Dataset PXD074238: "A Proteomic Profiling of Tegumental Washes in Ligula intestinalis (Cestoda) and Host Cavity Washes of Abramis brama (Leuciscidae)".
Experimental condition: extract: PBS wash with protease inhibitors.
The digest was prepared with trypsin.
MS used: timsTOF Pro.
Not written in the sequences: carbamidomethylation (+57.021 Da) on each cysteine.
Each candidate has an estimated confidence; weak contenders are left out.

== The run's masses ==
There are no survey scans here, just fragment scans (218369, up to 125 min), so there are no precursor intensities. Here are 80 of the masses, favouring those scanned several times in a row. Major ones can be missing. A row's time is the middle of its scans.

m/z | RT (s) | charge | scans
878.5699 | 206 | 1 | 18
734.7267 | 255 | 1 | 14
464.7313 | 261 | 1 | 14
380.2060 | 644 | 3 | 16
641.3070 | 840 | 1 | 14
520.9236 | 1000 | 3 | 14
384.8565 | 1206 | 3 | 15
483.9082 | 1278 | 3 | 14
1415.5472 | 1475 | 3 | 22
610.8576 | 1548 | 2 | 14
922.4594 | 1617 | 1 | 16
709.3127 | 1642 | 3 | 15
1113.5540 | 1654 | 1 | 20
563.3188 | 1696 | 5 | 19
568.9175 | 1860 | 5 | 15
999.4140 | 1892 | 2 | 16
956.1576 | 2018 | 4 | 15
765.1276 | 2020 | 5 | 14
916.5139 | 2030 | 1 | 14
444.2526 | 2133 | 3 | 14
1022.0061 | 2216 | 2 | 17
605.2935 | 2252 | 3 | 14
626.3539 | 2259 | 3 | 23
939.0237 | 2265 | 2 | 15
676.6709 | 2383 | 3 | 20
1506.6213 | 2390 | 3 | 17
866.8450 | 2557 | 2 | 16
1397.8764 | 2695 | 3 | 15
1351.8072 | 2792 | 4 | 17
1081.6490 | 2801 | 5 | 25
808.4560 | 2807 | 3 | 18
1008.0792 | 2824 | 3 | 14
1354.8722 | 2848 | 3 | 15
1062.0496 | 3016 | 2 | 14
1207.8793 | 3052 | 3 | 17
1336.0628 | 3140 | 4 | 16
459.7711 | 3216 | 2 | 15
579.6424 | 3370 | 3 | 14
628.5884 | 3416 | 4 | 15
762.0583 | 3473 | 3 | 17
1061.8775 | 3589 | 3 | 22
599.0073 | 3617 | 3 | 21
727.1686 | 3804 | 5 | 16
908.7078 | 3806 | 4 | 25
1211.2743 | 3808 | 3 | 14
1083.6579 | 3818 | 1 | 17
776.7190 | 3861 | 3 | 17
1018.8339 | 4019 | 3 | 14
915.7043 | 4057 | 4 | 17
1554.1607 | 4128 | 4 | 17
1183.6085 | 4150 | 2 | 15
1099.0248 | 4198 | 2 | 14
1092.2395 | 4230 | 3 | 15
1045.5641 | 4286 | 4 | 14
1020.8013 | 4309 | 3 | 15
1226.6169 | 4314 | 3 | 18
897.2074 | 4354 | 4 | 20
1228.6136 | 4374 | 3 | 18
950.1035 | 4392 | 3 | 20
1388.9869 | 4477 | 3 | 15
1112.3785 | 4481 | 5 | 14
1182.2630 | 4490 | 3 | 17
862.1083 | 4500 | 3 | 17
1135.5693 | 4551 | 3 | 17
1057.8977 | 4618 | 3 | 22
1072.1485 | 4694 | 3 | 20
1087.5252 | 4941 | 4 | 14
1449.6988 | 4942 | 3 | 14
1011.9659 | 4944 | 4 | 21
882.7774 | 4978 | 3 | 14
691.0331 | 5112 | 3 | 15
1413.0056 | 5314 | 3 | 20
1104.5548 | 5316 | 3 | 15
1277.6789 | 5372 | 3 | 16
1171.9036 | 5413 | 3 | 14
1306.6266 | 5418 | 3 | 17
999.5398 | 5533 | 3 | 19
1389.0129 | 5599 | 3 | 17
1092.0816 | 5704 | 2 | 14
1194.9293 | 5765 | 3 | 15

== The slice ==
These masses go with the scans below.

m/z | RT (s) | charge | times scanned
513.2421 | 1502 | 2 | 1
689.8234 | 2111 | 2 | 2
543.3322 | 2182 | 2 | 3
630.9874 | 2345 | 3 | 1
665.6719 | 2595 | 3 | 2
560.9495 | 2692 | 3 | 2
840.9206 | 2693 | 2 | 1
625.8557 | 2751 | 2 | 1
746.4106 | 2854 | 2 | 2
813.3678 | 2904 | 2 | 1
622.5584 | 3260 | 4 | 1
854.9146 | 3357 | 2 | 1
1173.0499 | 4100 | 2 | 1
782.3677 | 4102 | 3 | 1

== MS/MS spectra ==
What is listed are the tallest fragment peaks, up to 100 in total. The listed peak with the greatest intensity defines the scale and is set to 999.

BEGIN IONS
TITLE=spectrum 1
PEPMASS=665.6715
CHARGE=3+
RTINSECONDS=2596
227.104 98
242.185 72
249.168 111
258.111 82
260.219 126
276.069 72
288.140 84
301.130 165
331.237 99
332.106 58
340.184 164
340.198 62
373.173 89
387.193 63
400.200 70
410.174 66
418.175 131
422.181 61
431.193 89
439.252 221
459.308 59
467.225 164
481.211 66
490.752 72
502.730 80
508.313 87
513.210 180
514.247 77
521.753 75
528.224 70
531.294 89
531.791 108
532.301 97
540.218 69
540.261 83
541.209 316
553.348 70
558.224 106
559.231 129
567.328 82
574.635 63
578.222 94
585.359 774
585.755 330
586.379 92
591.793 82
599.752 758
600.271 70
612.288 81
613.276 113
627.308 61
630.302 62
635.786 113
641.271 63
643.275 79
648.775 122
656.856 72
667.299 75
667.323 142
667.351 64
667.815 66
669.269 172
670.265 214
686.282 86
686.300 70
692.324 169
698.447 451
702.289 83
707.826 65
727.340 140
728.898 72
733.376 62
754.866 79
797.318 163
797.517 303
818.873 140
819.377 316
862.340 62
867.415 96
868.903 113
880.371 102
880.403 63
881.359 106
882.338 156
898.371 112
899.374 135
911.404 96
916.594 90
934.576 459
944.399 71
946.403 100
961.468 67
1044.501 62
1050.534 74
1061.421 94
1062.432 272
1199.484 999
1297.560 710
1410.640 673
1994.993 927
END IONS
Ions assigned:
* 585.359 = y5
* 698.447 = y6
* 797.517 = y7
* 934.576 = y8
* 531.294 = y13+++
* 541.209 = b4
* 669.269 = b5
* 797.318 = b6
* 898.371 = b7
* 1061.421 = b8
* 599.752 = b9++
* 1297.560 = b10
* 1410.640 = b11
* 818.873 = b13++
* 242.185 = y2-H2O
* 880.371 = b7-H2O
* 881.359 = b7-NH3
* 513.210 = a4
* 641.271 = a5
* 1994.993 = precursor
* 400.200 = internal YHV
Putative peptide: [-17.0265]-QYEHQQTYHVIPEVIK
Confidence: high

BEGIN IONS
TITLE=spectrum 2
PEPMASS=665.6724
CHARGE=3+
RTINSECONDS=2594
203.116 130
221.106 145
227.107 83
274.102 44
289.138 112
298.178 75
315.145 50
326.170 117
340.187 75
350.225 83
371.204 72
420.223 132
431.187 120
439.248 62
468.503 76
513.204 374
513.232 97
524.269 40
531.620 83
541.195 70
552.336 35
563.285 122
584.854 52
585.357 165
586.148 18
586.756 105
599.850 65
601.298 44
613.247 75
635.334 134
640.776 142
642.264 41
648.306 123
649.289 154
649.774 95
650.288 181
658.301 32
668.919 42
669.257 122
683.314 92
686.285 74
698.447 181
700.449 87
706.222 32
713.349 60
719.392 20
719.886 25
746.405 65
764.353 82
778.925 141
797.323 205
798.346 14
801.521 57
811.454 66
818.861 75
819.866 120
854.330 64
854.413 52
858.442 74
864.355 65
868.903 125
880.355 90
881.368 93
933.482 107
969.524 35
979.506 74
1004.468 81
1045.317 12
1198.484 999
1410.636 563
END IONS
Same precursor as scan 1 and at about the same time. The peaks in common include scan 1's b5, b6, b11, b13++, y5 and y6.
Ions assigned:
* 585.357 = y5
* 698.447 = y6
* 599.850 = y10++
* 541.195 = b4
* 669.257 = b5
* 797.323 = b6
* 1198.484 = b9
* 649.289 = b10++
* 1410.636 = b11
* 818.861 = b13++
* 719.392 = y12-NH3++
* 933.482 = y15-H2O++
* 880.355 = b7-H2O
* 640.776 = b10-NH3++
* 513.204 = a4
* 326.170 = internal PEV
* 340.187 = internal IPE
Putative peptide: [-17.0265]-QYEHQQTYHVIPEVIK
Confidence: fairly high

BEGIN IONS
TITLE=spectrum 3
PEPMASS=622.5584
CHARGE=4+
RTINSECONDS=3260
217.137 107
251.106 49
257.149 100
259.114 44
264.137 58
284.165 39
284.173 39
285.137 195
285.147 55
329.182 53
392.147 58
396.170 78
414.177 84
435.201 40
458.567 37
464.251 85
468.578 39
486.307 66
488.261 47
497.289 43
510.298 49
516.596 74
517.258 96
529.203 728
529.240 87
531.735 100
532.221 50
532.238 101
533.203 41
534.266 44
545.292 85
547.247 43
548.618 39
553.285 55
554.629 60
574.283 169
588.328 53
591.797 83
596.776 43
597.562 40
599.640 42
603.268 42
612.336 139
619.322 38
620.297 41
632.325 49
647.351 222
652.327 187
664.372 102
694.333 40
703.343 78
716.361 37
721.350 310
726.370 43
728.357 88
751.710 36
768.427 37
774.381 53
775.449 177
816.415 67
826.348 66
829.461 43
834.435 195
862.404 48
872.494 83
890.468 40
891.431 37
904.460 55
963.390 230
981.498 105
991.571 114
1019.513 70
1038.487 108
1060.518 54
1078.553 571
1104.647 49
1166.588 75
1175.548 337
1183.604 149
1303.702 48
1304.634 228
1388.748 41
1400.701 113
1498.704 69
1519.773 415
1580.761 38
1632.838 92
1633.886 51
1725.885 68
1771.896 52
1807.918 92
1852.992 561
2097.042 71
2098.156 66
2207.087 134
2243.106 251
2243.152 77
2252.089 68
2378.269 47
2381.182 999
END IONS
Ions assigned: nothing assigned
Putative peptide: unidentified

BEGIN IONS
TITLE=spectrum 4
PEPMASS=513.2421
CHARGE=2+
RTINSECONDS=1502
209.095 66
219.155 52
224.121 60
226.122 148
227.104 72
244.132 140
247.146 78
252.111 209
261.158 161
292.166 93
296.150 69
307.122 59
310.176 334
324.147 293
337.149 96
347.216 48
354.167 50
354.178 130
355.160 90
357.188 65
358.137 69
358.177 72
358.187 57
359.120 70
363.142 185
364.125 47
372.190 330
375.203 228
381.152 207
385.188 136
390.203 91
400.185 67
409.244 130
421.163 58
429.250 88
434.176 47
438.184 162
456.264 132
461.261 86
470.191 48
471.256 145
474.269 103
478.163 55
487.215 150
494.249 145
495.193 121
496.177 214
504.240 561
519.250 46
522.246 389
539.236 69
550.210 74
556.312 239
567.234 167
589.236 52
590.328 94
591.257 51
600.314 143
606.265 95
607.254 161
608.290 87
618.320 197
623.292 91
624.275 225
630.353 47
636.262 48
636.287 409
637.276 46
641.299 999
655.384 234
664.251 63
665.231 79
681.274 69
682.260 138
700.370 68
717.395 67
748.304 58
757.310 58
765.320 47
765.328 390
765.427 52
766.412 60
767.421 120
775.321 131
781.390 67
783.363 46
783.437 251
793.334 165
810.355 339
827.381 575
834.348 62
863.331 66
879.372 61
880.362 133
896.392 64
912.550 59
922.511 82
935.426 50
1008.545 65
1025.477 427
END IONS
Ions assigned:
* 261.158 = y2
* 390.203 = y3
* 504.240 = y4
* 641.299 = y5
* 827.381 = y6
* 385.188 = b3
* 522.246 = b4
* 636.287 = b5
* 765.328 = b6
* 879.372 = b7
* 244.132 = y2-NH3
* 372.190 = y3-H2O
* 487.215 = y4-NH3
* 623.292 = y5-H2O
* 624.275 = y5-NH3
* 810.355 = y6-NH3
* 748.304 = b6-NH3
* 357.188 = a3
* 494.249 = a4
* 608.290 = a5
* 1025.477 = precursor
* 358.137 = internal NEN
* 363.142 = internal HNE-H2O
* 381.152 = internal HNE
* 495.193 = internal HNEN
* 567.234 = internal WHNE
Putative peptide: [+27.9949]-GIWHNENK
Confidence: fairly high

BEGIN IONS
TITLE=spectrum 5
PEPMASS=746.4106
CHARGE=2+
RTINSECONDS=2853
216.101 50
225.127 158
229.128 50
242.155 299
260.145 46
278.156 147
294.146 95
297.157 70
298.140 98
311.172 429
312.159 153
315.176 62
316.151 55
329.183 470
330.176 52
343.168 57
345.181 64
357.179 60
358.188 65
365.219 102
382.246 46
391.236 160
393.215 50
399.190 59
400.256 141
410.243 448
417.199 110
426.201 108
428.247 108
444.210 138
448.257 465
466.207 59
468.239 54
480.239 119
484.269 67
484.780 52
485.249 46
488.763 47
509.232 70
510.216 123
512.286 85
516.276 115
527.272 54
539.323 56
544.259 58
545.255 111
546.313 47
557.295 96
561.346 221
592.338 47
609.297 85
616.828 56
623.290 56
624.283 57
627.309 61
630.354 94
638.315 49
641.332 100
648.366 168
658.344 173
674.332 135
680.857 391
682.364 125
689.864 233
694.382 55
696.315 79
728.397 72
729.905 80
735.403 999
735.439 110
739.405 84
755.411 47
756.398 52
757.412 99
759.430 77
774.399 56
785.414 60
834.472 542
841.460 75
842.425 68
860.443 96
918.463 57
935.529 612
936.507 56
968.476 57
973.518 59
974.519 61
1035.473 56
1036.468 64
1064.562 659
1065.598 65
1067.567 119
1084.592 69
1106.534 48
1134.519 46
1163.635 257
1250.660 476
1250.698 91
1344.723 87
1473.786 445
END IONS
Ions assigned: nothing assigned
Putative peptide: no confident match

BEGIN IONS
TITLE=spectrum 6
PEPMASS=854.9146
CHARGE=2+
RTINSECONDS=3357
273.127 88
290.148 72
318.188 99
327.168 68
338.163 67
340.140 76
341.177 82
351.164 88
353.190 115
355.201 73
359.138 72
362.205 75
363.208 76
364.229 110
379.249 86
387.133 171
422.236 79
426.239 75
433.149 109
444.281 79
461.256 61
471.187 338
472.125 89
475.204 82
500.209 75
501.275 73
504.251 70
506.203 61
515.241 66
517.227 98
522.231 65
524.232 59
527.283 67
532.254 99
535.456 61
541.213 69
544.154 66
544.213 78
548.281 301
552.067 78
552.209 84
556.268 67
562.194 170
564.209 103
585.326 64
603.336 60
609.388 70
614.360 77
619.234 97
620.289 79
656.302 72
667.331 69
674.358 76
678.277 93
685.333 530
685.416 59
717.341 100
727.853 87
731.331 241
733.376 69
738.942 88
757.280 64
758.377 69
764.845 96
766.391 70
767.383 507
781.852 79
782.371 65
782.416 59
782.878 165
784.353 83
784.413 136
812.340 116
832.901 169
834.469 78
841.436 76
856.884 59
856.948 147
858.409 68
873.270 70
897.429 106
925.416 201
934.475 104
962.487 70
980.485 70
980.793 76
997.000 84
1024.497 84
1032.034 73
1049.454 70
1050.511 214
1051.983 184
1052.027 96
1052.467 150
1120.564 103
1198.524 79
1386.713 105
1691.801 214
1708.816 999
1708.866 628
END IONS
Ions assigned:
* 362.205 = y3
* 548.281 = y4
* 685.333 = y5
* 784.413 = y6
* 767.383 = y12++
* 273.127 = b2
* 433.149 = b3
* 562.194 = b4
* 812.340 = b6
* 925.416 = b7
* 1024.497 = b8
* 731.331 = b11++
* 781.852 = b12++
* 667.331 = y5-H2O
* 766.391 = y6-H2O
* 758.377 = y12-H2O++
* 897.429 = a7
* 1708.816 = precursor
* 387.133 = internal PCE
Putative peptide: [+27.9949]-FPCELHLVHWNTK
Confidence: fairly high

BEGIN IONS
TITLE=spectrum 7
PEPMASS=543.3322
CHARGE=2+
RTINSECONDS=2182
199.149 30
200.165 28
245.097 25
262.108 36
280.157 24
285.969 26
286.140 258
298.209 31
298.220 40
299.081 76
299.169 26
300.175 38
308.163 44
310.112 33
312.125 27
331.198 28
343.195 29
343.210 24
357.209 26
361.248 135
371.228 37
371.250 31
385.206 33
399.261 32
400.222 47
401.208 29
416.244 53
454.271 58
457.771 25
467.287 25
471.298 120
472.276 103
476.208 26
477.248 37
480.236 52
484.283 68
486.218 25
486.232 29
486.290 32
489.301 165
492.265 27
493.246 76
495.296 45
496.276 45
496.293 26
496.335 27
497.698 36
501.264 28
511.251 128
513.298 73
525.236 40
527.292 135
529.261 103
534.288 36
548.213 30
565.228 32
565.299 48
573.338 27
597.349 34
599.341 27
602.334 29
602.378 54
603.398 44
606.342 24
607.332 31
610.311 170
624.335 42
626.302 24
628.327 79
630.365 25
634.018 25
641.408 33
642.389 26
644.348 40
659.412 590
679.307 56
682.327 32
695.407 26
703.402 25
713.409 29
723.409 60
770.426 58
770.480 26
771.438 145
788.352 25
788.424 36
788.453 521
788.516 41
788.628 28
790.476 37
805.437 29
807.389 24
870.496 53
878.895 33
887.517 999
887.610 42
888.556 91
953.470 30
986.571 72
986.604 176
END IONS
Ions assigned:
* 361.248 = y3
* 489.301 = y4
* 602.378 = y5
* 659.412 = y6
* 788.453 = y7
* 887.517 = y8
* 986.604 = y9
* 298.209 = b3
* 484.283 = b5
* 597.349 = b6
* 471.298 = y4-H2O
* 472.276 = y4-NH3
* 641.408 = y6-H2O
* 642.389 = y6-NH3
* 770.426 = y7-H2O
* 771.438 = y7-NH3
* 870.496 = y8-NH3
* 286.140 = internal VEG
* 299.169 = internal GIQ
* 343.195 = internal IQT
* 385.206 = internal VVEG
* 400.222 = internal GIQT
Putative peptide: VVVEGIQTLK
Confidence: high

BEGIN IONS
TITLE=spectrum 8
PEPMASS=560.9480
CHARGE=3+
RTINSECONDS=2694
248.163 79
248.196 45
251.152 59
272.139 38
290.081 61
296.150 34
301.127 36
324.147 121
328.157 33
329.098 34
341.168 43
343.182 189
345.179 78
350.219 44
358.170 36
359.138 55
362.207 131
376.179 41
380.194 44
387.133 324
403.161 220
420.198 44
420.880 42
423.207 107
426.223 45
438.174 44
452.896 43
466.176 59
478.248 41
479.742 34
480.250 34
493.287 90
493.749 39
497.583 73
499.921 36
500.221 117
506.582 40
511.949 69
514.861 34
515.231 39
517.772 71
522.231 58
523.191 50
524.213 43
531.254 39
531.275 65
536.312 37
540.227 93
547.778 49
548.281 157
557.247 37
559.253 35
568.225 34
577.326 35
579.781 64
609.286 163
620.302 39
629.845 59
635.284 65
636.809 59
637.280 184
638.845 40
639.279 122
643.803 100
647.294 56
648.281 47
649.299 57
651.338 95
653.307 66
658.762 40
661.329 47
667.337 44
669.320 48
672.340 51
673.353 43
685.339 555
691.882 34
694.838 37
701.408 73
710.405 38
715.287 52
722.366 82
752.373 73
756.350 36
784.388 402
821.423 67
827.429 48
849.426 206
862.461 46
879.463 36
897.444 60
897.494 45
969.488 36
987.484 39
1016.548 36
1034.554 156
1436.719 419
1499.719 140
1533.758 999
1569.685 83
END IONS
Against scan 6, this peptide measures about 27.99 Da lighter. Recurring here: scan 6's y3, y4 and y5. Moved by the same mass: scan 6's b7 to 897.444.
Ions assigned:
* 248.163 = y2
* 362.207 = y3
* 548.281 = y4
* 685.339 = y5
* 897.494 = y7
* 1034.554 = y8
* 517.772 = y8++
* 638.845 = y10++
* 1436.719 = y11
* 1533.758 = y12
* 647.294 = b5
* 897.444 = b7
* 345.179 = y3-NH3
* 531.254 = y4-NH3
* 667.337 = y5-H2O
* 1016.548 = y8-H2O
* 629.845 = y10-H2O++
* 350.219 = internal HLV
* 380.194 = internal ELH
* 387.133 = internal PCE
* 500.221 = internal PCEL
* 540.227 = internal CELH
* 637.280 = internal PCELH
Putative peptide: FPCELHLVHWNTK
Confidence: high

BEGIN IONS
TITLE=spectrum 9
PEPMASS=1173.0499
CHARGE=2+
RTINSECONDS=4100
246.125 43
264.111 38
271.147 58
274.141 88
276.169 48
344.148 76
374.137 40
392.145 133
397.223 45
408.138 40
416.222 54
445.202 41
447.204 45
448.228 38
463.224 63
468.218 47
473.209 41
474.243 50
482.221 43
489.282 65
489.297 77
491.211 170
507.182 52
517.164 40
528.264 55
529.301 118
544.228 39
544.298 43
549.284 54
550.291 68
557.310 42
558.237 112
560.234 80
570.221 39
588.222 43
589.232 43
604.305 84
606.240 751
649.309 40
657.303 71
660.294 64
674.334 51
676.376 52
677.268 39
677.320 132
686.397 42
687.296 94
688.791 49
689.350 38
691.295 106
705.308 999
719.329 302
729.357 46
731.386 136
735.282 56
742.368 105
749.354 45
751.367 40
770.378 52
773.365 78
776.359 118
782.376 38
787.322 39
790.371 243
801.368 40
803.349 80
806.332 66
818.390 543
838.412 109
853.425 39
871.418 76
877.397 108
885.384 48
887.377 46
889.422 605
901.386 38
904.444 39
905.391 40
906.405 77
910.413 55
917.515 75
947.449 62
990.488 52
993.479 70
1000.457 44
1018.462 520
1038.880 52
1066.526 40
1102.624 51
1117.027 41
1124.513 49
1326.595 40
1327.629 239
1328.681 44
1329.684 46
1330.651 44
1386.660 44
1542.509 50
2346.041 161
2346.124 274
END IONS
Ions assigned:
* 489.282 = y4
* 604.305 = y5
* 751.367 = y6
* 838.412 = y7
* 1327.629 = y12
* 491.211 = b4
* 606.240 = b5
* 705.308 = b6
* 818.390 = b7
* 889.422 = b8
* 1018.462 = b9
* 473.209 = b4-H2O
* 588.222 = b5-H2O
* 687.296 = b6-H2O
* 871.418 = b8-H2O
* 1000.457 = b9-H2O
* 392.145 = internal DFE
Putative peptide: VDFEDVIAEPAGTYSFDGVWK
Confidence: high

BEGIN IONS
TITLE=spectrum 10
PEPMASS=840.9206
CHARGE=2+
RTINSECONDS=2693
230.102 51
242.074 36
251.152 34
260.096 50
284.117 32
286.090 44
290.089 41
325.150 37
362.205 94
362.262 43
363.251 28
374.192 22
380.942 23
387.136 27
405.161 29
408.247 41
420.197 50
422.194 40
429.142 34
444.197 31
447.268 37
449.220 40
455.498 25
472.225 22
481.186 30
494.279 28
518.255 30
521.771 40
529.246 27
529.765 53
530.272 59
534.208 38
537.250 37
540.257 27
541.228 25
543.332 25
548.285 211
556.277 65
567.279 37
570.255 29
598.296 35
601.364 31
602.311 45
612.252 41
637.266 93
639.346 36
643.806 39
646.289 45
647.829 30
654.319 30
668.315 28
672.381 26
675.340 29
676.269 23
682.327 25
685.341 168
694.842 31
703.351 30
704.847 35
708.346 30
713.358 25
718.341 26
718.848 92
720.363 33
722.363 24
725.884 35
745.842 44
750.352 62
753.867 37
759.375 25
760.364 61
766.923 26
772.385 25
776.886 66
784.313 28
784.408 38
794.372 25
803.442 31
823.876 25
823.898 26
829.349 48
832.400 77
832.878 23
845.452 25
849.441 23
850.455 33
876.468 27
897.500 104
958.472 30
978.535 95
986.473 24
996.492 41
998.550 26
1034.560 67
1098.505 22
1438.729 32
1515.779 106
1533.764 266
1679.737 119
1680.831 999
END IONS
The same neutral mass as scan 8, at another charge and at about the same time. Recurring here: scan 8's y3, y4, y5, y7, y8 and y12.
Ions assigned:
* 362.205 = y3
* 548.285 = y4
* 685.341 = y5
* 784.408 = y6
* 897.500 = y7
* 1034.560 = y8
* 718.848 = y11++
* 1533.764 = y12
* 405.161 = b3
* 534.208 = b4
* 449.220 = b7++
* 996.492 = b8
* 567.279 = b9++
* 530.272 = y4-H2O
* 668.315 = y5-NH3
* 1515.779 = y12-H2O
* 708.346 = b11-H2O++
* 832.400 = precursor-NH3++
* 1680.831 = precursor
* 387.136 = internal PCE
Putative peptide: FPCELHLVHWNTK
Confidence: high

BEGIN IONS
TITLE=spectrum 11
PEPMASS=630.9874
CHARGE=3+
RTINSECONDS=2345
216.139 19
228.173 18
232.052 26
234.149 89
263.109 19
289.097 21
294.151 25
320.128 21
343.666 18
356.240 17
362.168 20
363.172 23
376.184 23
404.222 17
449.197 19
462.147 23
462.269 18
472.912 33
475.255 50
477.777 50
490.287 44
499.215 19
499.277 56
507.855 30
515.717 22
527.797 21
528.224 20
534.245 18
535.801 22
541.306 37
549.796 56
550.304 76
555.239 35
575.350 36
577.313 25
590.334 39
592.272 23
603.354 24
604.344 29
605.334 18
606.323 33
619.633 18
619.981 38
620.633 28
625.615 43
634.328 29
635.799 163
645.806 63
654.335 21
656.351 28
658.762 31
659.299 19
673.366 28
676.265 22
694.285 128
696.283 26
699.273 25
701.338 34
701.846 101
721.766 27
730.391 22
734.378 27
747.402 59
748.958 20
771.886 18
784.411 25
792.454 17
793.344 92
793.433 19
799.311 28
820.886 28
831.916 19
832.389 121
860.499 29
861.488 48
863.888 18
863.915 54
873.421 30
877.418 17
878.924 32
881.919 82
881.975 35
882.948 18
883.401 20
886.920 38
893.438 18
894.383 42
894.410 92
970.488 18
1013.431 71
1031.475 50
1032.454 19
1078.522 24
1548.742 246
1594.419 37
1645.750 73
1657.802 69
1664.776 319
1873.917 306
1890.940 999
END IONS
Ions assigned: nothing assigned
Putative peptide: none found

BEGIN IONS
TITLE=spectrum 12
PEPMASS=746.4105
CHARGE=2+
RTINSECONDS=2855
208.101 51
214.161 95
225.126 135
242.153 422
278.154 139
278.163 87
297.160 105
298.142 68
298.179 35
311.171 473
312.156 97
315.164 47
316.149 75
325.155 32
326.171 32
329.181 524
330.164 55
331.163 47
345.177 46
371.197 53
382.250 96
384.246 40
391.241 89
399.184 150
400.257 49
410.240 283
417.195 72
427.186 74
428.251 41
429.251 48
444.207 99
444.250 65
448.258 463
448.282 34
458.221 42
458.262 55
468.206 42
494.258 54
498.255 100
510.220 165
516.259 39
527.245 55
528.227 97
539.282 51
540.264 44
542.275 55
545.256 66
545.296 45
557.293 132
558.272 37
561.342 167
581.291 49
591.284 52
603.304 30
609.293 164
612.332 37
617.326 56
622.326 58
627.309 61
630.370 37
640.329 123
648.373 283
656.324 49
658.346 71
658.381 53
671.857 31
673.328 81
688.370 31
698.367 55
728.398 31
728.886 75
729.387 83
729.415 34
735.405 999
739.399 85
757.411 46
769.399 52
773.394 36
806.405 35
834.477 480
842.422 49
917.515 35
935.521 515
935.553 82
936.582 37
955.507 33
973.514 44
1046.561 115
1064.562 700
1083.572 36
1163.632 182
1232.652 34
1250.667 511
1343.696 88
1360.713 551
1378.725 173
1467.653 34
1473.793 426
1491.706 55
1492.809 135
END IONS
Ions assigned: nothing assigned
Putative peptide: not identified

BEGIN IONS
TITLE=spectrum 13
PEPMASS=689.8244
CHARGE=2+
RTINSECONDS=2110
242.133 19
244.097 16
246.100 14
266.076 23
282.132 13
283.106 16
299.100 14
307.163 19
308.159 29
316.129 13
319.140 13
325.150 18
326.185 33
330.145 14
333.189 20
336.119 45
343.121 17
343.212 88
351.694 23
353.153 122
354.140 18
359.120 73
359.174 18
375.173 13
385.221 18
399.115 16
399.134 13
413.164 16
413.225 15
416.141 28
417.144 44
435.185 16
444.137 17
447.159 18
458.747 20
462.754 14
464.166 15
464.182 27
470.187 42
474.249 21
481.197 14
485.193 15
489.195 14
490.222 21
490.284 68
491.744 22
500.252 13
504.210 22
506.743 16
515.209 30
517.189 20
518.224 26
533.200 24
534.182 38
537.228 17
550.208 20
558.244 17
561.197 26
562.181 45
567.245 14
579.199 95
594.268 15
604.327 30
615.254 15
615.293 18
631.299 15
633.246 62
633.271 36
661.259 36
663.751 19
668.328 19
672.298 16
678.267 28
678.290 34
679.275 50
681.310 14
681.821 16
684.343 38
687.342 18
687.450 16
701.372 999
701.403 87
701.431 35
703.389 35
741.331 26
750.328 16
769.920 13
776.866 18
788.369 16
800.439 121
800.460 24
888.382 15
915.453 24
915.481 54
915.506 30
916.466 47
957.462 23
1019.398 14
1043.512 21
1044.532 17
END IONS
Ions assigned:
* 343.212 = y3
* 490.284 = y4
* 604.327 = y5
* 701.372 = y6
* 800.439 = y7
* 915.481 = y8
* 1043.512 = y9
* 336.119 = b3
* 464.182 = b4
* 579.199 = b5
* 678.267 = b6
* 326.185 = y3-NH3
* 684.343 = y6-NH3
* 447.159 = b4-NH3
* 561.197 = b5-H2O
* 562.181 = b5-NH3
* 661.259 = b6-NH3
* 1019.398 = b9-NH3
* 681.310 = precursor-NH3++
* 359.120 = internal DQD
* 359.174 = internal PNF
* 416.141 = internal GDQD
Putative peptide: YGDQDVPNFPAR
Confidence: high

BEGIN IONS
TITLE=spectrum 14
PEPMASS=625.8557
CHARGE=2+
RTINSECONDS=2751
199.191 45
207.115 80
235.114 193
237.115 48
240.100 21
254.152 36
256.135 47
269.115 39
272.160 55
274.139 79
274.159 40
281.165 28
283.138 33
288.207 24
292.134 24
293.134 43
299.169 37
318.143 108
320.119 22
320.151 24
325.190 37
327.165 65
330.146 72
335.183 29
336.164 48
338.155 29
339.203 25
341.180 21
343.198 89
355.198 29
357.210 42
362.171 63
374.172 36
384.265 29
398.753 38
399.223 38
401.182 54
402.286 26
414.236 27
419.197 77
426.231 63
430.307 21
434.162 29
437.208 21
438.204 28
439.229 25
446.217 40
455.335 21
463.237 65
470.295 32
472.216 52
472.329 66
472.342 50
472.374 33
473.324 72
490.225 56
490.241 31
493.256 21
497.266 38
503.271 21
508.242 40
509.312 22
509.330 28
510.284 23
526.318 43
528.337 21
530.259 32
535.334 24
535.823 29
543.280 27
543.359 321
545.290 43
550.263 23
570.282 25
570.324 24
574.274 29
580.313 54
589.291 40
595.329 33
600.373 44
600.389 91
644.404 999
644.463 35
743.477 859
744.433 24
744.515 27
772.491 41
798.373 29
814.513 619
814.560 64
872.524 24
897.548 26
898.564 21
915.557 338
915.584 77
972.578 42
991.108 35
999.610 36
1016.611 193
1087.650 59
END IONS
Ions assigned:
* 472.329 = y4
* 543.359 = y5
* 644.404 = y6
* 743.477 = y7
* 814.513 = y8
* 915.557 = y9
* 1016.611 = y10
* 1087.650 = y11
* 437.208 = b4
* 508.242 = b5
* 384.265 = y3-NH3
* 398.753 = y8-H2O++
* 897.548 = y9-H2O
* 535.823 = y11-NH3++
* 318.143 = b3-H2O
* 419.197 = b4-H2O
* 490.225 = b5-H2O
* 589.291 = b6-H2O
* 207.115 = a2
* 254.152 = internal TAV-H2O
* 272.160 = internal TAV
* 274.139 = internal ATT
* 343.198 = internal AVTA
Putative peptide: YATTAVTAAVLR[+14.0157]
Confidence: medium

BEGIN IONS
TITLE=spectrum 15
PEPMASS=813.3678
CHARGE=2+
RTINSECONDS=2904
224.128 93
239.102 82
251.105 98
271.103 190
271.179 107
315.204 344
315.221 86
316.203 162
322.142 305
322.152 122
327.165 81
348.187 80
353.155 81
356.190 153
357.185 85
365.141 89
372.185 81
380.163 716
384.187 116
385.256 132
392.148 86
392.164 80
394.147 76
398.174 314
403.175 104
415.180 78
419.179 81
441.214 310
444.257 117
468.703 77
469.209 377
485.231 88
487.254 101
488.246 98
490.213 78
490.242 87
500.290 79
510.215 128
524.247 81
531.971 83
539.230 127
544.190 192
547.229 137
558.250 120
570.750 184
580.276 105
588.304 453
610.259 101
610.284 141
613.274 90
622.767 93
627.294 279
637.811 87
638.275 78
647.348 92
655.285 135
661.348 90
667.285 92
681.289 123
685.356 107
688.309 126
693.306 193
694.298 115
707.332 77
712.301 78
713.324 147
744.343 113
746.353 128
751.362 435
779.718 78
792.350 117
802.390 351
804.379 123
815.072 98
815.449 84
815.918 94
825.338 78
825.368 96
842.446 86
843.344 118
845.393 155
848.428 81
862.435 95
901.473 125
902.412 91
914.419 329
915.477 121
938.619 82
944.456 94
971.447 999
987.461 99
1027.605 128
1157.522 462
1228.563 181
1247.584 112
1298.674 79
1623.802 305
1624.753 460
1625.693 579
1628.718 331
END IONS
Ions assigned:
* 315.204 = y3
* 487.254 = y5
* 588.304 = y6
* 751.362 = y7
* 914.419 = y8
* 971.447 = y9
* 1157.522 = y10
* 1228.563 = y11
* 398.174 = b3
* 469.209 = b4
* 655.285 = b5
* 712.301 = b6
* 570.750 = y10-NH3++
* 380.163 = b3-H2O
* 694.298 = b6-H2O
* 441.214 = a4
* 627.294 = a5
* 322.142 = internal SYA
Putative peptide: FSYAWGYYTGDPAK
Confidence: high

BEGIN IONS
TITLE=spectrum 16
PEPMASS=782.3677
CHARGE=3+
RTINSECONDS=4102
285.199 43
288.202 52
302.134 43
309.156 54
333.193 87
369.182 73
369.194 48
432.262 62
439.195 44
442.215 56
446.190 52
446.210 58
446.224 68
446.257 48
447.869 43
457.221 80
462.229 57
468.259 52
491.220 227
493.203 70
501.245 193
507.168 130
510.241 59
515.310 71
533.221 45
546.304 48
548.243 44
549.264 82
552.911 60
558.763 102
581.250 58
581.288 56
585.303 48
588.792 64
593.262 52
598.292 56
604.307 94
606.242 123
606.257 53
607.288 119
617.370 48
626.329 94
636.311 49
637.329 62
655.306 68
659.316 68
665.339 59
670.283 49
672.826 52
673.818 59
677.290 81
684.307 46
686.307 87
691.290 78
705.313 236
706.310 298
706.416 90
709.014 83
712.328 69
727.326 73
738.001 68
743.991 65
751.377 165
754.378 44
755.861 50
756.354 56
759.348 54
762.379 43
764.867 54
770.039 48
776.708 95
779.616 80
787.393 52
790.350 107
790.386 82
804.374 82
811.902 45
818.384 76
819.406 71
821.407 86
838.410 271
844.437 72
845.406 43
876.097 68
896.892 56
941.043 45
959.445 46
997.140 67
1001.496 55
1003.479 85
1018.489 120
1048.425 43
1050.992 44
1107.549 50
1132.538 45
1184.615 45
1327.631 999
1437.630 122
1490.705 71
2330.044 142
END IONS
Same neutral mass as scan 9, in a different charge state and at about the same time. The peaks in common include scan 9's b4, b5, b6, b7, y5, y6, y7 and y12.
Ions assigned:
* 333.193 = y2
* 432.262 = y3
* 604.307 = y5
* 751.377 = y6
* 838.410 = y7
* 501.245 = y8++
* 1327.631 = y12
* 491.220 = b4
* 606.242 = b5
* 705.313 = b6
* 818.384 = b7
* 1018.489 = b9
* 607.288 = y11-NH3++
* 655.306 = y12-H2O++
* 755.861 = y14-NH3++
* 811.902 = y15-H2O++
* 776.708 = precursor-NH3+++
Putative peptide: VDFEDVIAEPAGTYSFDGVWK
Confidence: high

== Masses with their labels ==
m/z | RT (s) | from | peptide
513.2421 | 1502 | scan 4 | [+27.9949]-GIWHNENK
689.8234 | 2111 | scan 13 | YGDQDVPNFPAR
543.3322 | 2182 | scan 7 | VVVEGIQTLK
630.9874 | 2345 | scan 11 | unknown
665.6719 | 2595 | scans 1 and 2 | [-17.0265]-QYEHQQTYHVIPEVIK
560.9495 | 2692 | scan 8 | FPCELHLVHWNTK
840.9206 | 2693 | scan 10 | FPCELHLVHWNTK
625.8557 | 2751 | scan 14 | YATTAVTAAVLR[+14.0157] (uncertain)
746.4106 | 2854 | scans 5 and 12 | unknown
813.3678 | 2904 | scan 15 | FSYAWGYYTGDPAK
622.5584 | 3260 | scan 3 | unknown
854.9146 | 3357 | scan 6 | [+27.9949]-FPCELHLVHWNTK
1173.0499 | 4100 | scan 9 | VDFEDVIAEPAGTYSFDGVWK
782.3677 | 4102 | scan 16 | VDFEDVIAEPAGTYSFDGVWK